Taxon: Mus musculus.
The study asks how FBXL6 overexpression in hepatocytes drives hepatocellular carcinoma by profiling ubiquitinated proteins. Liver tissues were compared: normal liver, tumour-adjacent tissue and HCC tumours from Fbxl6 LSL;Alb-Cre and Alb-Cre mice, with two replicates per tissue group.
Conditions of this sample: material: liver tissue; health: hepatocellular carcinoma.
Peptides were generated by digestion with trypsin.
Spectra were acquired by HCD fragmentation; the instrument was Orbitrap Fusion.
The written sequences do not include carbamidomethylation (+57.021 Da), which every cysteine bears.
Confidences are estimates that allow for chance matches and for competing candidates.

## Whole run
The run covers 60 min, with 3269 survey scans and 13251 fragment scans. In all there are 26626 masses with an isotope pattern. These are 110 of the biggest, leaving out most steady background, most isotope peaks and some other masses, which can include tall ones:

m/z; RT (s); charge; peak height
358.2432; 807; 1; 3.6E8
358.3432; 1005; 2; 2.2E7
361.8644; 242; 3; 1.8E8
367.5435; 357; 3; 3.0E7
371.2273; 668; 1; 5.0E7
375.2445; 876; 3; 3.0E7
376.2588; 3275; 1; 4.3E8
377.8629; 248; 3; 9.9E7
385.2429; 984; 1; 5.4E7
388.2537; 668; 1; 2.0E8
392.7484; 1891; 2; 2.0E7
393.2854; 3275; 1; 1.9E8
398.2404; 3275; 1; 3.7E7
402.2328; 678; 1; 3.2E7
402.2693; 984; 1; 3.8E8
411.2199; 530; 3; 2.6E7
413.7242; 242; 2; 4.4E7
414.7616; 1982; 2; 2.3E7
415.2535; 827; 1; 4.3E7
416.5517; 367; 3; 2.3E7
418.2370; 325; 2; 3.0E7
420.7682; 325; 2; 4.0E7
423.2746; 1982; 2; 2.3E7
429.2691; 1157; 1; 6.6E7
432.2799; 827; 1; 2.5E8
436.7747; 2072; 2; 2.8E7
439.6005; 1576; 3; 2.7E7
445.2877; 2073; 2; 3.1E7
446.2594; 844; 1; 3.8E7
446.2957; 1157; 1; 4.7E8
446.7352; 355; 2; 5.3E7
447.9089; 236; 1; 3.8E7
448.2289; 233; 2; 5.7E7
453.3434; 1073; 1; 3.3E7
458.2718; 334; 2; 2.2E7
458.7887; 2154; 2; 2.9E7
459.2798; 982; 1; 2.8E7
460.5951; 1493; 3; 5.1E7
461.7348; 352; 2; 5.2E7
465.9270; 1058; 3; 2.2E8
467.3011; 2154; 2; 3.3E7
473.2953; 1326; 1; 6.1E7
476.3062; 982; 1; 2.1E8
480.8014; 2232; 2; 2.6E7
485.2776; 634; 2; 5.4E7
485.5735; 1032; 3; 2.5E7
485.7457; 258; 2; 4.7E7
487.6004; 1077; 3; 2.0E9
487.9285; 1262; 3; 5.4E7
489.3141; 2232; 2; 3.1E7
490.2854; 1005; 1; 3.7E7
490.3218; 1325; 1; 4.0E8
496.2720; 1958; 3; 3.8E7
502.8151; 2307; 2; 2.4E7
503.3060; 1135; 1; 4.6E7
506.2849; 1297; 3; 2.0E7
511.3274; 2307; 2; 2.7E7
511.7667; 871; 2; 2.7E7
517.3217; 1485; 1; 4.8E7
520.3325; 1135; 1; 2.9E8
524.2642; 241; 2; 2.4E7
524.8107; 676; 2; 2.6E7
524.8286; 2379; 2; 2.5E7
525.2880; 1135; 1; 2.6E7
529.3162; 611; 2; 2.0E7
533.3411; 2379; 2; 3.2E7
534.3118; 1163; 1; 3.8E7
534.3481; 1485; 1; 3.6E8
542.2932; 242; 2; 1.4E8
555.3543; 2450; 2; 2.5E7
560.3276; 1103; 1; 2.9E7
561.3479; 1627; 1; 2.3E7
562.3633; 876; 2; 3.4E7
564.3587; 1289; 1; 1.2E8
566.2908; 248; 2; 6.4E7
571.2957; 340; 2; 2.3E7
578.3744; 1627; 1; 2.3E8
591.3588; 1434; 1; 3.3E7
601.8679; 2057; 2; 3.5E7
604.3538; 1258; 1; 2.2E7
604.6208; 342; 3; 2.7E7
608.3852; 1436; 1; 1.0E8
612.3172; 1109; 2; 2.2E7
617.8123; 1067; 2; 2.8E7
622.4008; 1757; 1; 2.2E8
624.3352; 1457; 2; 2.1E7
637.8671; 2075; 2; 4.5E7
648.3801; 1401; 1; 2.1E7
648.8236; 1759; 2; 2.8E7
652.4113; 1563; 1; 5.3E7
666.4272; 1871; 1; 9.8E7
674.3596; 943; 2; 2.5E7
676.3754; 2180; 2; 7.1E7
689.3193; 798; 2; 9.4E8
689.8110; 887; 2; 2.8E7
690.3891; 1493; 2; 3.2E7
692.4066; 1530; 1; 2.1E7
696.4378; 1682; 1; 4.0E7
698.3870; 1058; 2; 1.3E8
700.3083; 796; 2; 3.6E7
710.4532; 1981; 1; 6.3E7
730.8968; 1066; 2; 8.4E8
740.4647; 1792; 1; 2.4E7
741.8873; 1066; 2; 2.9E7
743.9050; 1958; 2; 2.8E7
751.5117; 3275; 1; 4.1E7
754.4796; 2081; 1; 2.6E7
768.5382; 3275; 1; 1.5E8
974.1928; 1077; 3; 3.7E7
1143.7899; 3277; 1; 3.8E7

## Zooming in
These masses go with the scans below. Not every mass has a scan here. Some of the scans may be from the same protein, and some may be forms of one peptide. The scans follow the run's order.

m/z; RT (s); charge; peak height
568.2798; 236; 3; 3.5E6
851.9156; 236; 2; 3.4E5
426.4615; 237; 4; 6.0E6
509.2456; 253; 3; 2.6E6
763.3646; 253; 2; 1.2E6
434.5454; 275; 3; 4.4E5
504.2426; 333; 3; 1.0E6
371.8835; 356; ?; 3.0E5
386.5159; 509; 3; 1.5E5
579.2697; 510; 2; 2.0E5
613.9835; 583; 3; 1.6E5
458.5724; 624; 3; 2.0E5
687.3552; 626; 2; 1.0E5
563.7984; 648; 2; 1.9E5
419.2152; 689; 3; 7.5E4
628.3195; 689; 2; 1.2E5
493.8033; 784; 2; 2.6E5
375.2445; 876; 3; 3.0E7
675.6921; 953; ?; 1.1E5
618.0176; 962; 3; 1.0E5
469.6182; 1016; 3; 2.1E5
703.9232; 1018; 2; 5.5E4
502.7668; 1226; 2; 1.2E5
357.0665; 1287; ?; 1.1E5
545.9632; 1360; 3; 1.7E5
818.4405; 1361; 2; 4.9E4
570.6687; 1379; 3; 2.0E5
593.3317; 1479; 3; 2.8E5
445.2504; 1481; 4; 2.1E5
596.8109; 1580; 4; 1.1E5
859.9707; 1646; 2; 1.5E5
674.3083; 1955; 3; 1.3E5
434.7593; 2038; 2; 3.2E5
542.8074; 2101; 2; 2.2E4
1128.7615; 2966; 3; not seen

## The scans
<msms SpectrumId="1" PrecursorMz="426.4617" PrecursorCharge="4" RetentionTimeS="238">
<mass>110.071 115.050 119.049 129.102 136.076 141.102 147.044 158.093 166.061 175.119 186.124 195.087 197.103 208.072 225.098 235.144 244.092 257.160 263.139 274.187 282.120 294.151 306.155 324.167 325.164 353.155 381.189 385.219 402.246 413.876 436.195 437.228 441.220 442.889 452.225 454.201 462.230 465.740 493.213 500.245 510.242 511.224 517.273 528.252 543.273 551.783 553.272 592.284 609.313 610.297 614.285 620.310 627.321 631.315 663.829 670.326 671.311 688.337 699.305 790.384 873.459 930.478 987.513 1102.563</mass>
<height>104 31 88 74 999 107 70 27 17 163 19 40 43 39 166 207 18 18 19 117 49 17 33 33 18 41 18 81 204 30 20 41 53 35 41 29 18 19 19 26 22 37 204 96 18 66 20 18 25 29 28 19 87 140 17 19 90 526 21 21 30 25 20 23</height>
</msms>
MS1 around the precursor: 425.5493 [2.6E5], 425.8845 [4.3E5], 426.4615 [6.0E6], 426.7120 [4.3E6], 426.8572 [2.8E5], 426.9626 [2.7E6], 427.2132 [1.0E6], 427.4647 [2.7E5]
Candidate sequences:
1) YVSHGATGK(gg)GNDQVR	0.99
Source protein: Argininosuccinate synthase (Ass1, P16460)
Fragment assignments: imm H = 110.071; imm Y = 136.076; y1-NH3 = 158.093; y1 = 175.119; internal-HG = 195.087; internal-SH-CO = 197.103; internal-SH = 225.098; a2 = 235.144; internal-DQ = 244.092; y2-NH3 = 257.160; b2 = 263.139; y2 = 274.187; internal-SHG = 282.120; internal-VSH-H2O = 306.155; internal-VSH = 324.167; internal-SHGA = 353.155; internal-VSHG = 381.189; y3-NH3 = 385.219; y3 = 402.246; y7++ = 465.740; y4-NH3 = 500.245; b14+++ = 510.242; y4 = 517.273; b10-NH3++ = 528.252; y5-NH3 = 614.285; y5 = 631.315; y6-H2O = 670.326; y6-NH3 = 671.311; y6 = 688.337; y7 = 930.478

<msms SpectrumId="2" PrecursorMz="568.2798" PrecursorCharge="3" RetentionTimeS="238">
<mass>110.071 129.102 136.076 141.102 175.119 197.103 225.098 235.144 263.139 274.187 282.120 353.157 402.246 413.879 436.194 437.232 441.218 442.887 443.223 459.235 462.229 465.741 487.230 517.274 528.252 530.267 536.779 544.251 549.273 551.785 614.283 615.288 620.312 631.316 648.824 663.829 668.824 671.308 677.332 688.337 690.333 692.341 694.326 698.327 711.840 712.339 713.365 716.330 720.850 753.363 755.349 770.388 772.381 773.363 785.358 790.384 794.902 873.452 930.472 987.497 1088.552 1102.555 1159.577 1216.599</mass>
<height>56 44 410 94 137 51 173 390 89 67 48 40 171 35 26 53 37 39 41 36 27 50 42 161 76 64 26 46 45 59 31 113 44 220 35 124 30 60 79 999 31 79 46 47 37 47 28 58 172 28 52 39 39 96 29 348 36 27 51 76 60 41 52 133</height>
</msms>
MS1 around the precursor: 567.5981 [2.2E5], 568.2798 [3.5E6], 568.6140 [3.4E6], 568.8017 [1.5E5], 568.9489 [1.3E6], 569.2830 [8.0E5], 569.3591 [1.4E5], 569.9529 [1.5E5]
The same neutral mass as scan 1, in a different charge state and at about the same time. The peaks in common include that scan's y1, y2, y3, y4, y5, y6, y7 and y7++.
Candidate sequences:
1) YVSHGATGK(gg)GNDQVR	0.99
Source protein: Argininosuccinate synthase (Ass1, P16460)
Fragment assignments: imm H = 110.071; imm Y = 136.076; y1 = 175.119; internal-SH-CO = 197.103; internal-SH = 225.098; a2 = 235.144; b2 = 263.139; y2 = 274.187; internal-SHG = 282.120; internal-SHGA = 353.157; y3 = 402.246; a4 = 459.235; y7++ = 465.741; b4 = 487.230; y4 = 517.274; b10-NH3++ = 528.252; b5 = 544.251; y5-NH3 = 614.283; b6 = 615.288; y5 = 631.316; y12-NH3++ = 668.824; y6-NH3 = 671.308; y12++ = 677.332; y6 = 688.337; b7-H2O = 698.327; y13-H2O++ = 711.840; y13-NH3++ = 712.339; b7 = 716.330; y13++ = 720.850; b8-H2O = 755.349; y14++ = 770.388; b8 = 773.363; y7 = 930.472; y8 = 987.497; y9 = 1088.552; y10 = 1159.577; y11 = 1216.599

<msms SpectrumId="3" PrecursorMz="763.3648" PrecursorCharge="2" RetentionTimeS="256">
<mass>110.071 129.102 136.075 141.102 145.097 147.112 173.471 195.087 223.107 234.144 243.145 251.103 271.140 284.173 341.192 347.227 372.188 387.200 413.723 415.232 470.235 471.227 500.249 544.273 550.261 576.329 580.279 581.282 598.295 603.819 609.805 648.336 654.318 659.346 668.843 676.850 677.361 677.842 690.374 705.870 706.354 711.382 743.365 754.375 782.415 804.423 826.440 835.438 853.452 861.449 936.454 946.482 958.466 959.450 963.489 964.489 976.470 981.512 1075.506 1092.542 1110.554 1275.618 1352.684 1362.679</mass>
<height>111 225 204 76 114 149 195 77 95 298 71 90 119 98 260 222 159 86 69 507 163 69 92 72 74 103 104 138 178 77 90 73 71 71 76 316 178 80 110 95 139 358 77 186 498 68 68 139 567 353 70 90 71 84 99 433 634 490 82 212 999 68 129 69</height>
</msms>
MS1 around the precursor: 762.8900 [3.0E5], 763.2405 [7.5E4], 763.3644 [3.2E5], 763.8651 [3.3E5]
Candidate sequences:
1) YSGK(gg)DGNNTQLSK	0.99
Source protein: Protein S100-A11 (S100a11, P50543)
Fragment assignments: y1-H2O = 129.102; imm Y = 136.075; y1 = 147.112; a2 = 223.107; y2 = 234.144; b2 = 251.103; y3 = 347.227; internal-SGK(gg) = 387.200; b4 = 550.261; y5 = 576.329; y10++ = 609.805; y6 = 690.374; precursor-H2O++ = 754.375; y7 = 804.423; y8 = 861.449; y9-H2O = 958.466; y9-NH3 = 959.450; y9 = 976.470; y11 = 1275.618; y12 = 1362.679

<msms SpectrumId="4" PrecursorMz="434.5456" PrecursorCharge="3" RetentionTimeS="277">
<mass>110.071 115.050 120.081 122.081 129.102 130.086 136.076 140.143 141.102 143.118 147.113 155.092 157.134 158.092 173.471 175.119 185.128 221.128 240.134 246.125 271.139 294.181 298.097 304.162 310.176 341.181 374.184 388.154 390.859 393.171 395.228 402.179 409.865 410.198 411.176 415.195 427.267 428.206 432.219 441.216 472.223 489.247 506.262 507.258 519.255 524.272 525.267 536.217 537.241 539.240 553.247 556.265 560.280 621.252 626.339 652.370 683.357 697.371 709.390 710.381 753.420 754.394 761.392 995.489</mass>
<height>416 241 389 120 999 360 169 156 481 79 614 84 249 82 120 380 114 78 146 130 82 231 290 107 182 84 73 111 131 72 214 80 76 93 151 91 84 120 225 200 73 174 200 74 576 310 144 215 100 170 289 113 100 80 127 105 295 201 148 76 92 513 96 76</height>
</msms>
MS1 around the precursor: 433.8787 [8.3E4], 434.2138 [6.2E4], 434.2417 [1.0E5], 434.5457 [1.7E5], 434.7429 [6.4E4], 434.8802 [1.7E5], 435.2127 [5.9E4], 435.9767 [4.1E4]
Candidate sequences:
1) KEM(ox)MK(gg)ETFK	0.80
2) KEMM(ox)K(gg)ETFK	0.15
3) K(gg)EM(ox)MKETFK	0.05
These differ only in where the modification sits.
Source protein: Dephospho-CoA kinase domain-containing protein (Dcakd, Q8BHC4)
Fragment assignments for the leading candidate: imm F = 120.081; y1-H2O = 129.102; y1-NH3 = 130.086; y1 = 147.113; b2-H2O = 240.134; y2 = 294.181; b3-CH4SO = 341.181; b3-NH3 = 388.154; y3 = 395.228; b4-CH4SO = 472.223; y4-H2O = 506.262; y4 = 524.272; b4 = 536.217

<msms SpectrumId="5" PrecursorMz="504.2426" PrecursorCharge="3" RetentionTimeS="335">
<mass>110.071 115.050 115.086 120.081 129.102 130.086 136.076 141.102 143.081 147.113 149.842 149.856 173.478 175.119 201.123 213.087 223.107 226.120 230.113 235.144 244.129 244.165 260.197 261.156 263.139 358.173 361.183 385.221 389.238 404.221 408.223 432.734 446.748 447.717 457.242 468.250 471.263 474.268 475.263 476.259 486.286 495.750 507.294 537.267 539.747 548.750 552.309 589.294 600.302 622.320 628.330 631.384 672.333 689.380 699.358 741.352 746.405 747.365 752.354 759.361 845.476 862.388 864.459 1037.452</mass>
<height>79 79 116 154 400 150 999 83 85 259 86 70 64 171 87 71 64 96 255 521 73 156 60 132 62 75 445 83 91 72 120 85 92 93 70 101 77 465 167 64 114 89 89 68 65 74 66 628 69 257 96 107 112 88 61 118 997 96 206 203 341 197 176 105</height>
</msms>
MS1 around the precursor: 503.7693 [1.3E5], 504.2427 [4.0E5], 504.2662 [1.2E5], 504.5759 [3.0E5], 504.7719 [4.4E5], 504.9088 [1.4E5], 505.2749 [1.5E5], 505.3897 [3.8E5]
Candidate sequences:
1) KK(gg)DEGSYDLGER	0.80
2) K(gg)KDEGSYDLGER	0.15
These differ only in where the modification sits.
Source protein: Syndecan-2 (Sdc2, P43407)
Fragment assignments for the leading candidate: imm Y = 136.076; y1 = 175.119; y3 = 361.183; y4-NH3 = 457.242; y4 = 474.268; y5 = 589.294; b5 = 672.333; b6-H2O = 741.352; y6 = 752.354; b6 = 759.361; b8 = 1037.452

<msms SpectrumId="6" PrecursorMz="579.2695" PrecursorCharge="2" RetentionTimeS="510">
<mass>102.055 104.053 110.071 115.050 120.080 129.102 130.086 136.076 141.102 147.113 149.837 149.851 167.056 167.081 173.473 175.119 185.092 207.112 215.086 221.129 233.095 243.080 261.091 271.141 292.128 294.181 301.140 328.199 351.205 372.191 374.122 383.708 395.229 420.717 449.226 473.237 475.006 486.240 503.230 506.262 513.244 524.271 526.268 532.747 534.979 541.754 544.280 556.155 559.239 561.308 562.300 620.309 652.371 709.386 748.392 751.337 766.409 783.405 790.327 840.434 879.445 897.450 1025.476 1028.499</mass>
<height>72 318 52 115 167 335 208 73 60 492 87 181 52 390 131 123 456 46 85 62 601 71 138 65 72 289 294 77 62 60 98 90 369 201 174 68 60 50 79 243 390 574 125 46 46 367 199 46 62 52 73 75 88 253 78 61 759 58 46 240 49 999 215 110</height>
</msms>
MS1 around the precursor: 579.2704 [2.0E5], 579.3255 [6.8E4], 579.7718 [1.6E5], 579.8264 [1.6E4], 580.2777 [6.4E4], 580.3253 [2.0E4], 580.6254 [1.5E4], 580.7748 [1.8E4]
Candidate sequences:
1) EMMK(gg)ETFK	0.99
Source protein: Dephospho-CoA kinase domain-containing protein (Dcakd, Q8BHC4)
Fragment assignments: a1 = 102.055; imm M = 104.053; imm F = 120.080; y1-H2O = 129.102; y1-NH3 = 130.086; y1 = 147.113; a2 = 233.095; b2-H2O = 243.080; b2 = 261.091; y2 = 294.181; internal-K(gg)E = 372.191; b3-H2O = 374.122; y5++ = 383.708; y3 = 395.229; y6++ = 449.226; internal-K(gg)ET = 473.237; internal-MK(gg)E = 503.230; y4-H2O = 506.262; y4 = 524.271; y5-H2O = 748.392; y5 = 766.409; y6-H2O = 879.445; y6 = 897.450; y7 = 1028.499

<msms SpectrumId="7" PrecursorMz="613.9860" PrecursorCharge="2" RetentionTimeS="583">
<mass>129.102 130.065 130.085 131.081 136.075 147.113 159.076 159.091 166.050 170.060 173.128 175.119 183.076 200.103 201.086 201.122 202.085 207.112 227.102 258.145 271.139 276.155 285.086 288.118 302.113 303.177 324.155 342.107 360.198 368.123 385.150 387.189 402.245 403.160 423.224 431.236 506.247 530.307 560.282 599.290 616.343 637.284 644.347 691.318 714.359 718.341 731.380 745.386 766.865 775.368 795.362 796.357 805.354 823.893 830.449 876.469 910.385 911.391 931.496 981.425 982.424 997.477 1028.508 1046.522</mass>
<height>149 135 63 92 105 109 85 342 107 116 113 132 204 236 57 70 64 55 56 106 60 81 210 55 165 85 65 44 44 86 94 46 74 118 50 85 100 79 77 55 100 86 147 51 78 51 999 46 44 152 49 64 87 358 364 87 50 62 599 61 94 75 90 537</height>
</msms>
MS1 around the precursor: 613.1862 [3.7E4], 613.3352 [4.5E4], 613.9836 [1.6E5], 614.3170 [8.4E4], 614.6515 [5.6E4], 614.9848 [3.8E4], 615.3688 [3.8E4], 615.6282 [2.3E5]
Candidate sequences: no peptide assigned

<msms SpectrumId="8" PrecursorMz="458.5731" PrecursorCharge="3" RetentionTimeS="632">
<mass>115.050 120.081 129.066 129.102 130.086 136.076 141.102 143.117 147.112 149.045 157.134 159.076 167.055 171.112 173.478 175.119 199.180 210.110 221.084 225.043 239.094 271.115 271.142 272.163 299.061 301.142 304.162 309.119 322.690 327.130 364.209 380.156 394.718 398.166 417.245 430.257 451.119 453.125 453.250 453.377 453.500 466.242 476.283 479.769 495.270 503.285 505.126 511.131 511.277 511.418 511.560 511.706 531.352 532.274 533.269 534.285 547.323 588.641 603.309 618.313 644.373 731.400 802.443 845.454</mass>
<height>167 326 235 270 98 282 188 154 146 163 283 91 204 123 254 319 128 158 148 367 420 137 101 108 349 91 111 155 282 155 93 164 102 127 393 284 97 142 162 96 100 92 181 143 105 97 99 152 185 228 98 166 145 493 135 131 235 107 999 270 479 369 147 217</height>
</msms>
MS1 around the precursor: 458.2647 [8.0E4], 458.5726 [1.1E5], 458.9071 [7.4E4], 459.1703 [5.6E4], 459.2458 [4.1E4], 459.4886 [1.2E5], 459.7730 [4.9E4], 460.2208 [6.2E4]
Candidate sequences:
1) EQSALK(gg)ADLER	0.99
Source protein: Ataxin-3 (Atxn3, Q9CVD2)
Fragment assignments: y1 = 175.119; internal-SAL = 272.163; y2 = 304.162; b3-H2O = 327.130; b4-H2O = 398.166; y3 = 417.245; y7++ = 479.769; y4 = 532.274; y5 = 603.309; y6 = 845.454

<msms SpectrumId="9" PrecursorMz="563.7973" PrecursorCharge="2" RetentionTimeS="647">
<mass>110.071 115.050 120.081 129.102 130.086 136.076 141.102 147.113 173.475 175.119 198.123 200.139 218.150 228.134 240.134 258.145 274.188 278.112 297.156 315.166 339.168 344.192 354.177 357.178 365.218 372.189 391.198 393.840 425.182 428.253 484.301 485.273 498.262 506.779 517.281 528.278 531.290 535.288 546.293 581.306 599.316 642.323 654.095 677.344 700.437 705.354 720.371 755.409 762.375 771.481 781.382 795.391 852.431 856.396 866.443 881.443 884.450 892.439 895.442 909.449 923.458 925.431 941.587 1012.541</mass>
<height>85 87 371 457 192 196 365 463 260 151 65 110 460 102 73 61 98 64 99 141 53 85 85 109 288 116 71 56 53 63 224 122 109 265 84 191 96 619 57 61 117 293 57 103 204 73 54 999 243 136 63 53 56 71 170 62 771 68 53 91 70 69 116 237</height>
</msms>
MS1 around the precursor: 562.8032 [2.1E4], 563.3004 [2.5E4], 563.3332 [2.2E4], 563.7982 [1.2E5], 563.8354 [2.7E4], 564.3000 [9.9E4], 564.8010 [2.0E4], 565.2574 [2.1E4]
Candidate sequences:
1) K(gg)ELNYFAK	0.99
Source protein: Phosphoglycerate kinase 1 (Pgk1, P09411)
Fragment assignments: imm F = 120.081; y1-H2O = 129.102; y1-NH3 = 130.086; imm Y = 136.076; y1 = 147.113; y2-H2O = 200.139; y2 = 218.150; internal-LN = 228.134; internal-NY = 278.112; internal-ELN-H2O = 339.168; a2 = 344.192; b2-H2O = 354.177; internal-ELN = 357.178; y3 = 365.218; b2 = 372.189; internal-LNY = 391.198; internal-NYF = 425.182; b3 = 485.273; y4 = 528.278; b4-H2O = 581.306; b4 = 599.316; y5 = 642.323; y6 = 755.409; b5 = 762.375; y7-H2O = 866.443; y7 = 884.450; b6 = 909.449

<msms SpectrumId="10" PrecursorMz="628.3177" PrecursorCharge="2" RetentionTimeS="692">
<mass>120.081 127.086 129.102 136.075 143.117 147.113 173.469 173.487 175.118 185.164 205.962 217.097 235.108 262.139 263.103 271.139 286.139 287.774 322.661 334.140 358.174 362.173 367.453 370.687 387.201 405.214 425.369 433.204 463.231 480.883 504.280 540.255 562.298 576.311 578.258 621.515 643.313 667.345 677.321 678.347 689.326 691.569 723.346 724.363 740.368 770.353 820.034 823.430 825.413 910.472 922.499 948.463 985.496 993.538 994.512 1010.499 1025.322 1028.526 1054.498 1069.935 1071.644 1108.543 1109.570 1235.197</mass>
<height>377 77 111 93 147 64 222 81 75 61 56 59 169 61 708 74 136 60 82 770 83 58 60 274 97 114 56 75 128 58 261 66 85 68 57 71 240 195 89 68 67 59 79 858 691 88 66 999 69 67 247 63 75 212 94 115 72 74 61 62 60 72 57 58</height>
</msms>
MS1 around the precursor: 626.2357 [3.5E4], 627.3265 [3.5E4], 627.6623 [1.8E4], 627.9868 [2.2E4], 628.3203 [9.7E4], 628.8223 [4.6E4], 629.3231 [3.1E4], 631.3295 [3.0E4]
Candidate sequences:
1) FDAVVGYK(gg)DK	0.99
Source protein: Estradiol 17-beta-dehydrogenase 11 (Hsd17b11, Q9EQ06)
Fragment assignments: imm F = 120.081; y1-H2O = 129.102; imm Y = 136.075; y1 = 147.113; a2 = 235.108; y2 = 262.139; b2 = 263.103; internal-DAV = 286.139; b3 = 334.140; internal-K(gg)D = 358.174; a4 = 405.214; b4 = 433.204; internal-GYK(gg) = 463.231; y3 = 504.280; internal-VGYK(gg) = 562.298; internal-GYK(gg)D = 578.258; y4 = 667.345; y5 = 724.363; y6 = 823.430; y7 = 922.499; y8 = 993.538

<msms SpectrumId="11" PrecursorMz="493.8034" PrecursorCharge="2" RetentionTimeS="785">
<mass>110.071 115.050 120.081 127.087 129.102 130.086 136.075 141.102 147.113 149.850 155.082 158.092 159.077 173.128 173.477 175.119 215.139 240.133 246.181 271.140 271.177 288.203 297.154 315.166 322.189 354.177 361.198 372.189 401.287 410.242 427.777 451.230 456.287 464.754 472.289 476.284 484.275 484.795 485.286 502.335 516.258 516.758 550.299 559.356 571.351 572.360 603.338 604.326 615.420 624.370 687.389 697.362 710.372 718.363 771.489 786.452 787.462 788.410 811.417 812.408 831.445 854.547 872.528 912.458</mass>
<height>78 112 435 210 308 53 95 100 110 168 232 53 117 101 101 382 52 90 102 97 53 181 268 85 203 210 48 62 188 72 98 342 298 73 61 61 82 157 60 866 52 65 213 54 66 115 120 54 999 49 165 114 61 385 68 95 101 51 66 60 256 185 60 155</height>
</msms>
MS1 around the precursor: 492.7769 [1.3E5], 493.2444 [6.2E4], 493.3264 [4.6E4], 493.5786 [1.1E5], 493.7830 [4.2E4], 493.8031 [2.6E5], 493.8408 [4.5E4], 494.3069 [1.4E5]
Candidate sequences:
1) LSGNLTLLR	0.99
Source protein: Plexin-A1 (Plxna1, P70206)
Fragment assignments: y1-NH3 = 158.092; a2 = 173.128; y1 = 175.119; b3-H2O = 240.133; y2-NH3 = 271.177; y2 = 288.203; b4-H2O = 354.177; b4 = 372.189; y3 = 401.287; precursor-H2O++ = 484.795; precursor-NH3++ = 485.286; y4 = 502.335; y5 = 615.420

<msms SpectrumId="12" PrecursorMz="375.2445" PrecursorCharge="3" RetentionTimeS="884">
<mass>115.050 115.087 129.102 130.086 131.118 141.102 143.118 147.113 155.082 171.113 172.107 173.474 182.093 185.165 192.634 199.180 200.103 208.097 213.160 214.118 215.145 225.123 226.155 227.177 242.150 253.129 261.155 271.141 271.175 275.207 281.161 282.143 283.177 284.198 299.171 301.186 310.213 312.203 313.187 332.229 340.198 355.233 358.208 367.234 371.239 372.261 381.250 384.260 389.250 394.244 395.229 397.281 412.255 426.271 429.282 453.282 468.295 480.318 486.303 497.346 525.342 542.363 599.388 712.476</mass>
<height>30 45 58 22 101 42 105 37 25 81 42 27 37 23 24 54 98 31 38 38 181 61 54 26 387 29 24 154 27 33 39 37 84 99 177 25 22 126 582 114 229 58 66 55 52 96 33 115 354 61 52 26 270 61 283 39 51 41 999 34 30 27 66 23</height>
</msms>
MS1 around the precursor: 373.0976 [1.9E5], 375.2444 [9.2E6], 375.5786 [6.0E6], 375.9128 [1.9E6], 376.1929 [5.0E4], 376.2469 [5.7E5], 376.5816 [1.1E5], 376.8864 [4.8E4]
Candidate sequences: unidentified

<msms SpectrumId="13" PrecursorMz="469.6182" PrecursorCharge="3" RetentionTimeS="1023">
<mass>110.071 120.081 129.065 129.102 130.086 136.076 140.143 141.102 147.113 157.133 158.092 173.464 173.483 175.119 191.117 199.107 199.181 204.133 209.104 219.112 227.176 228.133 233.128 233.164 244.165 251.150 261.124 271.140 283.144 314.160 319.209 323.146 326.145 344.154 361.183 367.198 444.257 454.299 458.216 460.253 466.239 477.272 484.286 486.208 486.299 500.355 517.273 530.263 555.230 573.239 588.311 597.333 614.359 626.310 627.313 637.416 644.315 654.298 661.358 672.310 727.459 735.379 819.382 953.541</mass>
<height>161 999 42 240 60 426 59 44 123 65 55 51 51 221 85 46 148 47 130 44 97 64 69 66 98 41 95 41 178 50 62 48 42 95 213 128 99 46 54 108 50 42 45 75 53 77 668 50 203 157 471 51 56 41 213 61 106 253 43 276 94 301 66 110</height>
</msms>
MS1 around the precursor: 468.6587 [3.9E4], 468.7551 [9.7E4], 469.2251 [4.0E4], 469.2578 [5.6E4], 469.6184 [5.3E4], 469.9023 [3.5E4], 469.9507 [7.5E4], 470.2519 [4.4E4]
Candidate sequences:
1) LLVQPELQK(gg)PK	0.90
Source protein: Predicted gene, 49394 (Gm49394, A0A2I3BPR3)
Fragment assignments: y1-H2O = 129.102; y1-NH3 = 130.086; y1 = 147.113; a2 = 199.181; b2 = 227.176; y2 = 244.165; b4 = 454.299; y7++ = 477.272; y3 = 486.299; y4-NH3 = 597.333; y4 = 614.359; y5 = 727.459; y7 = 953.541

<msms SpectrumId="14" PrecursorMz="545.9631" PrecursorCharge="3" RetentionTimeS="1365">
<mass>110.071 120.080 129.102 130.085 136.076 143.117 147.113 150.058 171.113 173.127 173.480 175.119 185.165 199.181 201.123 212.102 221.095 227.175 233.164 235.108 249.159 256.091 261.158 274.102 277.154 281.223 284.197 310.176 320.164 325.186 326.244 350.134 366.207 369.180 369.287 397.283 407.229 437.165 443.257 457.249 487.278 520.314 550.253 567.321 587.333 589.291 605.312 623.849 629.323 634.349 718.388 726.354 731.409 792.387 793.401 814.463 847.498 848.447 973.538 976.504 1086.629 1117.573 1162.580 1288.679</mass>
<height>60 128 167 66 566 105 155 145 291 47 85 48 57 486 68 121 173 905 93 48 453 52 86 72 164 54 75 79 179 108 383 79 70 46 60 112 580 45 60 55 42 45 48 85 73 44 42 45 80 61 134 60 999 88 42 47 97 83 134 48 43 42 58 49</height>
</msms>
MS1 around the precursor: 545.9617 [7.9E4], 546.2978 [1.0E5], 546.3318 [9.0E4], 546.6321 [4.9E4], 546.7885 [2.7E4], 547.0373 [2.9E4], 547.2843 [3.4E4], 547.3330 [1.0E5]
Candidate sequences:
1) IYADSLK(gg)PNIPYK	0.99
Source protein: Afadin (Afdn, Q9QZQ1)
Fragment assignments: y1-H2O = 129.102; y1-NH3 = 130.085; imm Y = 136.076; y1 = 147.113; a2 = 249.159; internal-ADS-H2O = 256.091; internal-ADS = 274.102; b2 = 277.154; y2 = 310.176; internal-PNI = 325.186; internal-YAD = 350.134; y6++ = 366.207; y3 = 407.229; internal-YADS = 437.165; internal-SLK(gg) = 443.257; y7++ = 487.278; y4 = 520.314; b5 = 550.253; internal-LK(gg)PN = 567.321; y9++ = 587.333; y5 = 634.349; y6 = 731.409; y7 = 973.538; y8 = 1086.629; y10 = 1288.679

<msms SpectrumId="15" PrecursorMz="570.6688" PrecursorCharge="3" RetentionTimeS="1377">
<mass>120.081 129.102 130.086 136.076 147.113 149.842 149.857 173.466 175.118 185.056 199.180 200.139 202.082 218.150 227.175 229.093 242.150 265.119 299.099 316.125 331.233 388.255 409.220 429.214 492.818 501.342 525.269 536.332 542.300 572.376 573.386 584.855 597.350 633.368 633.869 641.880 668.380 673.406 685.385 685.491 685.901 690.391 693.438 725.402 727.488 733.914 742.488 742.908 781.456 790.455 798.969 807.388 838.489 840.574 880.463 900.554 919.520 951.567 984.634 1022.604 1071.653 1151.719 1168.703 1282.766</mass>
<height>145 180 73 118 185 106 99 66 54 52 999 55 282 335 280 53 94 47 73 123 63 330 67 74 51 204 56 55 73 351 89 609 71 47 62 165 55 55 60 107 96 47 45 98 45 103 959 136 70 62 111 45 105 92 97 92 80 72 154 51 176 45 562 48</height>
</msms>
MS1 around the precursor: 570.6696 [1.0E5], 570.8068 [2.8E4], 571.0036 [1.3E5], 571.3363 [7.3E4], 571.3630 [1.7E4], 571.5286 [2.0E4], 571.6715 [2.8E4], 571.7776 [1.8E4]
Candidate sequences:
1) ILSNNPSK(gg)GLALGIAK	0.99
Source protein: Glutathione synthetase (Gss, P51855)
Fragment assignments: y1-H2O = 129.102; y1-NH3 = 130.086; y1 = 147.113; a2 = 199.180; y2-H2O = 200.139; internal-SN = 202.082; y2 = 218.150; b2 = 227.175; internal-NN = 229.093; internal-GLA = 242.150; internal-SNN = 316.125; y3 = 331.233; y4 = 388.255; internal-LSNN = 429.214; y9++ = 492.818; y5 = 501.342; b5-NH3 = 525.269; y10++ = 536.332; b5 = 542.300; y6 = 572.376; y11++ = 584.855; y12-NH3++ = 633.368; y12-NH3++ isotope = 633.869; y12++ = 641.880; internal-PSK(gg)GLA = 668.380; b13++ = 690.391; y14-NH3++ = 733.914; y8 = 742.488; y15-NH3++ = 790.455; y15++ = 798.969; y9 = 984.634; y10 = 1071.653; y11 = 1168.703; y12 = 1282.766

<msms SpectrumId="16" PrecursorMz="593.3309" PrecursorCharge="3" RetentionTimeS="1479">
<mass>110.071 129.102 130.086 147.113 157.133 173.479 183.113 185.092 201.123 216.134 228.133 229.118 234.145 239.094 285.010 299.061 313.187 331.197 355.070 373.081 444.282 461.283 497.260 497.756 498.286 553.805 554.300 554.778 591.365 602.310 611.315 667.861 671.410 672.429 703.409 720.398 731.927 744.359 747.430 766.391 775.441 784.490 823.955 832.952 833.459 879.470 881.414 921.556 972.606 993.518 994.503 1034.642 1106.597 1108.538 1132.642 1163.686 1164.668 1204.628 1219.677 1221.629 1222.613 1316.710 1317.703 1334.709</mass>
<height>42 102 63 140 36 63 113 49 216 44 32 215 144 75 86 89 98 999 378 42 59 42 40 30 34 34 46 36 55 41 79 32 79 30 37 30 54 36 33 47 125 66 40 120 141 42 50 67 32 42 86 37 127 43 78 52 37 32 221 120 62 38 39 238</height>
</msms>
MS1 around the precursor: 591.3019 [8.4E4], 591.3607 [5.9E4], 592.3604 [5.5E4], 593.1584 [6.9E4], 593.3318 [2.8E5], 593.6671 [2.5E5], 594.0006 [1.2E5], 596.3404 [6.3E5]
Candidate sequences:
1) LDSGK(gg)ELHINLIPSK	0.99
Source protein: Heat shock protein HSP 90-alpha (Hsp90aa1, P07901)
Fragment assignments: imm H = 110.071; y1-H2O = 129.102; y1-NH3 = 130.086; y1 = 147.113; internal-PS = 185.092; a2 = 201.123; y2-H2O = 216.134; internal-IN = 228.133; b2 = 229.118; y2 = 234.145; y3-H2O = 313.187; y3 = 331.197; y4 = 444.282; y8++ = 461.283; b8++ = 497.756; b9++ = 554.300; b10-H2O++ = 602.310; b10++ = 611.315; b11++ = 667.861; y6 = 671.410; y11++ = 703.409; y12++ = 731.927; b6 = 744.359; y13++ = 775.441; y7 = 784.490; y14-H2O++ = 823.955; y14++ = 832.952; y14++ isotope = 833.459; y8 = 921.556; b8 = 994.503; y9 = 1034.642; y10 = 1163.686; b10 = 1221.629; b11-H2O = 1316.710; b11-NH3 = 1317.703; b11 = 1334.709

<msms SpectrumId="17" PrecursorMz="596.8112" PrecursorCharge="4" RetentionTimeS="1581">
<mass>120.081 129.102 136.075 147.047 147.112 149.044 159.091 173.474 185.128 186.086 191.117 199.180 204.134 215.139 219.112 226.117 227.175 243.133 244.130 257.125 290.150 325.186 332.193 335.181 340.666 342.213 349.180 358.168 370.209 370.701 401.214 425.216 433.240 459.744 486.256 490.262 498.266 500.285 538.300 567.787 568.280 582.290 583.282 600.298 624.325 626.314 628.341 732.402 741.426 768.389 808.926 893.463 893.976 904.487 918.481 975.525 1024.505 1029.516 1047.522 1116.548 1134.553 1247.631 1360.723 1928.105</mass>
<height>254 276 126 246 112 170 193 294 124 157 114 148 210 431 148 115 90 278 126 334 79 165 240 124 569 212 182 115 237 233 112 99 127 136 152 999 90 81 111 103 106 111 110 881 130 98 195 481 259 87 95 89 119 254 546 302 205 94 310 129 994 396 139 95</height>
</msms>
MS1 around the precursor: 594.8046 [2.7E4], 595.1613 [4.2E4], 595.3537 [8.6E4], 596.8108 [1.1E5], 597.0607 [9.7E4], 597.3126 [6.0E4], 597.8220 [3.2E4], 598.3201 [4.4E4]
Candidate sequences:
1) LEDKNPAGGAALLSEWK(gg)GTGAGK	0.99
Source protein: Sphingomyelin phosphodiesterase 3 (Smpd3, Q9JJY3)
Fragment assignments: y1-H2O = 129.102; y1 = 147.112; imm W = 159.091; internal-AL = 185.128; internal-AGG = 186.086; internal-LL-CO = 199.180; y2 = 204.134; a2 = 215.139; internal-PAG = 226.117; internal-LL = 227.175; b2 = 243.133; internal-DK = 244.130; internal-AGGA = 257.125; y4 = 332.193; b6-NH3++ = 340.666; b6++ = 349.180; internal-K(gg)GT = 401.214; internal-PAGGAA = 425.216; y5 = 433.240; y8++ = 459.744; b4 = 486.256; y6 = 490.262; y10++ = 567.787; b5-H2O = 582.290; b5 = 600.298; y11++ = 624.325; y7 = 732.402; b7 = 768.389; y16++ = 808.926; y8 = 918.481; b11 = 1024.505; y9-H2O = 1029.516; y9 = 1047.522; y10-H2O = 1116.548; y10 = 1134.553; y11 = 1247.631; y12 = 1360.723

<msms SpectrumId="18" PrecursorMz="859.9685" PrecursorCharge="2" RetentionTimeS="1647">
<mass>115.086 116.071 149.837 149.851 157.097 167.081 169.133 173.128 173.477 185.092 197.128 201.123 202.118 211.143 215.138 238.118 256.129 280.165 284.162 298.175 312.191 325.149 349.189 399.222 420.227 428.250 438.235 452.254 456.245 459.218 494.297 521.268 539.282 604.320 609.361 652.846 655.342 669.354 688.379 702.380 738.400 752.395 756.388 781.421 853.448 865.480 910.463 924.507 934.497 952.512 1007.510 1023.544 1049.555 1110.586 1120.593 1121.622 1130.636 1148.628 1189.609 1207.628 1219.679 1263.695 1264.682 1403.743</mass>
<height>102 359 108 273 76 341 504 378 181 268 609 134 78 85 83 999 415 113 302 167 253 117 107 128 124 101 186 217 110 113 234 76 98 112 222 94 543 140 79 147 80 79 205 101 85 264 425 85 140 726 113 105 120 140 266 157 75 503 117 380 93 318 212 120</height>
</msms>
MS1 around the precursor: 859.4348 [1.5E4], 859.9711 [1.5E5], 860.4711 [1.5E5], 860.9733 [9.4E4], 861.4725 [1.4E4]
Candidate sequences:
1) SLPSAPVSK(gg)EPLSPVP	0.99
Source protein: Leucine-rich repeat-containing protein 3 (Lrrc3, P59034)
Fragment assignments: y1 = 116.071; a2 = 173.128; y2-H2O = 197.128; b2 = 201.123; y2 = 215.138; internal-PSA-H2O = 238.118; internal-PSA = 256.129; b3-H2O = 280.165; internal-PVS = 284.162; b3 = 298.175; y3 = 312.191; y4 = 399.222; a5 = 428.250; b5-H2O = 438.235; b5 = 456.245; internal-SK(gg)E = 459.218; y5-H2O = 494.297; internal-PSAPVS = 539.282; b11++ = 604.320; y6 = 609.361; internal-PVSK(gg)E = 655.342; y13-H2O++ = 702.380; y7 = 738.400; internal-PVSK(gg)EP = 752.395; y9-H2O = 1049.555; b10 = 1110.586; y10-H2O = 1148.628; b11-H2O = 1189.609; b11 = 1207.628; y11 = 1263.695; y13-H2O = 1403.743

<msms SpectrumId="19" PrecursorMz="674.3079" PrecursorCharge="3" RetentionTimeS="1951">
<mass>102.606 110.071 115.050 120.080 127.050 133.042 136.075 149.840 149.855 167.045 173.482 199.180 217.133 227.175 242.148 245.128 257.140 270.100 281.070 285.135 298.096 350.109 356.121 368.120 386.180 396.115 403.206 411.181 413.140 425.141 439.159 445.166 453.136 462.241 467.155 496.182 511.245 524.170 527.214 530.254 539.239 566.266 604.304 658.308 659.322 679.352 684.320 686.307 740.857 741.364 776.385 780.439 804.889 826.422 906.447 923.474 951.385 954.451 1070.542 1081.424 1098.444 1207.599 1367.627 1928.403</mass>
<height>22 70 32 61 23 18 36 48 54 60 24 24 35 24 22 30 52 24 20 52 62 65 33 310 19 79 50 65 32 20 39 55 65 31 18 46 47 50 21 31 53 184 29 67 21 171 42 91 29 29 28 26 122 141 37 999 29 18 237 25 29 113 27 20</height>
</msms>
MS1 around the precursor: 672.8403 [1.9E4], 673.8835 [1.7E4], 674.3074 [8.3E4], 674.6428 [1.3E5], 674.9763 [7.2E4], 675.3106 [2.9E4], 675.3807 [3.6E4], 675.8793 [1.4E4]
Candidate sequences:
1) GGNSN(-nh3)GALCHFPFLYNNR	0.40
2) GGN(-nh3)SNGALCHFPFLYNNR	0.30
These differ only in where the modification sits.
Source protein: Fibronectin (Fn1, P11276), if the peptide is right
Fragment assignments for the leading candidate: imm H = 110.071; b2 = 115.050; imm F = 120.080; imm C(cam) = 133.042; imm Y = 136.075; internal-FP-CO = 217.133; internal-GAL = 242.148; internal-FP = 245.128; internal-HF-CO = 257.140; internal-CH-CO = 270.100; internal-HF = 285.135; internal-CH = 298.096; internal-GNSN(-nh3) = 356.121; y3-NH3 = 386.180; b5-NH3 = 396.115; y3 = 403.206; internal-LCH = 411.181; b5 = 413.140; internal-CHF = 445.166; b6-NH3 = 453.136; y7++ = 462.241; b7-NH3 = 524.170; y4 = 566.266; y9++ = 604.304; y5 = 679.352; y10++ = 684.320; y11++ = 740.857; y11++ isotope = 741.364; y12++ = 776.385; y13++ = 804.889; y6 = 826.422; y7-NH3 = 906.447; y7 = 923.474; b10 = 951.385; y8 = 1070.542; b11-NH3 = 1081.424; b11 = 1098.444; y9 = 1207.599; y10 = 1367.627

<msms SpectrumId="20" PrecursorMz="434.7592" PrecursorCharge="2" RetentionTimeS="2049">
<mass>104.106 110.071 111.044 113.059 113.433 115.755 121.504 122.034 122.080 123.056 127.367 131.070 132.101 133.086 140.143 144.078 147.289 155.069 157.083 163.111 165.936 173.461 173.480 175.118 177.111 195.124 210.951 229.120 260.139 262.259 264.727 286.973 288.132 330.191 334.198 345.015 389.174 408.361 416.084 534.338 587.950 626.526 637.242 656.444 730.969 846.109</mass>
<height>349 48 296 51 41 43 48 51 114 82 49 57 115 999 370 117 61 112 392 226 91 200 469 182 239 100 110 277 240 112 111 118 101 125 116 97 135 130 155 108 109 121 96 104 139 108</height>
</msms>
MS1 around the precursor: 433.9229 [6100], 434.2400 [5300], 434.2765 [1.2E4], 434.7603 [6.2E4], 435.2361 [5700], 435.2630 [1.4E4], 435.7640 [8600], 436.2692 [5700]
Candidate sequences: unassigned

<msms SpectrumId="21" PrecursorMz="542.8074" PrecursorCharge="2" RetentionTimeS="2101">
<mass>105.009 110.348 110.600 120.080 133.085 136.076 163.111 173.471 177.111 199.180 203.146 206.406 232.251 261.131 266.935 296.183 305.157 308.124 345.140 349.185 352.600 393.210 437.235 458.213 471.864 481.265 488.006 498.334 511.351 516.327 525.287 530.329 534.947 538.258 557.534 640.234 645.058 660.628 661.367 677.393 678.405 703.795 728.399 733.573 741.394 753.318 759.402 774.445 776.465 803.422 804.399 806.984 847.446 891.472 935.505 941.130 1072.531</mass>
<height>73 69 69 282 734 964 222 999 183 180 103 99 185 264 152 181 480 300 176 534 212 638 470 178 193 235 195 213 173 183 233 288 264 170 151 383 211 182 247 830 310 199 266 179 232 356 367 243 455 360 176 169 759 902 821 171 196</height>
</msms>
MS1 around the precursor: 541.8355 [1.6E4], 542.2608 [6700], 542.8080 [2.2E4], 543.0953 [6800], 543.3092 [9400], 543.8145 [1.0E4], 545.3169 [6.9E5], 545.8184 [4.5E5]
Candidate sequences: no reliable match

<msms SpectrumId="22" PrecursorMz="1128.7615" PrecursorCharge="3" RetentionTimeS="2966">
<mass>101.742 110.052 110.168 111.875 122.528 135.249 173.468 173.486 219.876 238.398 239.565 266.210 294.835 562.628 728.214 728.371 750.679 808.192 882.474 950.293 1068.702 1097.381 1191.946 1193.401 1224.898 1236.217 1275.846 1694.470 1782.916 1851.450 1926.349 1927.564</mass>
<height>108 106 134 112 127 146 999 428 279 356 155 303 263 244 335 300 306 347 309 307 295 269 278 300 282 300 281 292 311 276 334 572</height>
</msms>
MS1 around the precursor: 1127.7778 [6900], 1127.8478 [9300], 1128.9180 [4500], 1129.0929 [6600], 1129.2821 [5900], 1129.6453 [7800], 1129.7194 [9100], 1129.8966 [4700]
Candidate sequences: no peptide assigned

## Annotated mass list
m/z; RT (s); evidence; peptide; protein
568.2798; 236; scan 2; YVSHGATGK(gg)GNDQVR; Ass1
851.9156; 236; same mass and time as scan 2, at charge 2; YVSHGATGK(gg)GNDQVR; Ass1
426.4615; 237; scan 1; YVSHGATGK(gg)GNDQVR; Ass1
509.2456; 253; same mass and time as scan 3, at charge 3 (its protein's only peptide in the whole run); YSGK(gg)DGNNTQLSK; S100a11 (rests on one peptide)
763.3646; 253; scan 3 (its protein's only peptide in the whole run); YSGK(gg)DGNNTQLSK; S100a11 (rests on one peptide)
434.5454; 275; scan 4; KEM(ox)MK(gg)ETFK (site uncertain); Dcakd
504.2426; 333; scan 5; KK(gg)DEGSYDLGER (site uncertain); Sdc2
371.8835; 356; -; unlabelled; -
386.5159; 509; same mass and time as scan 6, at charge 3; EMMK(gg)ETFK; Dcakd
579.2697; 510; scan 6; EMMK(gg)ETFK; Dcakd
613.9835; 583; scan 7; unlabelled; -
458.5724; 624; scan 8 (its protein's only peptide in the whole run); EQSALK(gg)ADLER; Atxn3 (rests on one peptide)
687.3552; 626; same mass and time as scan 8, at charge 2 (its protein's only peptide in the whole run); EQSALK(gg)ADLER; Atxn3 (rests on one peptide)
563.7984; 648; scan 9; K(gg)ELNYFAK; Pgk1
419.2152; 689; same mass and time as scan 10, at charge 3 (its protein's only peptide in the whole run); FDAVVGYK(gg)DK; Hsd17b11 (rests on one peptide)
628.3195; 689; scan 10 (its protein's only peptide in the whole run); FDAVVGYK(gg)DK; Hsd17b11 (rests on one peptide)
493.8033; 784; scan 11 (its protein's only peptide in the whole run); LSGNLTLLR; Plxna1 (rests on one peptide)
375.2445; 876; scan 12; unlabelled; -
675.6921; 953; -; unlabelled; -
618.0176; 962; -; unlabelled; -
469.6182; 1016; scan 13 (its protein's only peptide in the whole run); LLVQPELQK(gg)PK; Predicted gene, 49394 (A0A2I3BPR3) (rests on one peptide)
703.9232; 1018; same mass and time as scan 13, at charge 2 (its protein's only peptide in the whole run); LLVQPELQK(gg)PK; Predicted gene, 49394 (A0A2I3BPR3) (rests on one peptide)
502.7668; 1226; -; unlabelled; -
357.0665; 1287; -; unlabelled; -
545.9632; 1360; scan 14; IYADSLK(gg)PNIPYK; Afdn
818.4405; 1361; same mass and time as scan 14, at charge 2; IYADSLK(gg)PNIPYK; Afdn
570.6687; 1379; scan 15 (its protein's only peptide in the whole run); ILSNNPSK(gg)GLALGIAK; Gss (rests on one peptide)
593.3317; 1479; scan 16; LDSGK(gg)ELHINLIPSK; Hsp90aa1
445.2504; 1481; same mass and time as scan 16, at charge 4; LDSGK(gg)ELHINLIPSK; Hsp90aa1
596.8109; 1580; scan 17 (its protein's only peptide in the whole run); LEDKNPAGGAALLSEWK(gg)GTGAGK; Smpd3 (rests on one peptide)
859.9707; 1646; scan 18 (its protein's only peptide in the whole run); SLPSAPVSK(gg)EPLSPVP; Lrrc3 (rests on one peptide)
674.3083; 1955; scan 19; GGNSN(-nh3)GALCHFPFLYNNR (only a guess); Fn1, if the peptide is right
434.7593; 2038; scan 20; unlabelled; -
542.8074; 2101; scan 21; unlabelled; -
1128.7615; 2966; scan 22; unlabelled; -

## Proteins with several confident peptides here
- Scans 4 and 6: 2 peptides of Dephospho-CoA kinase domain-containing protein (Dcakd, Q8BHC4). These scans cover residues 93-101 of its 231 residues.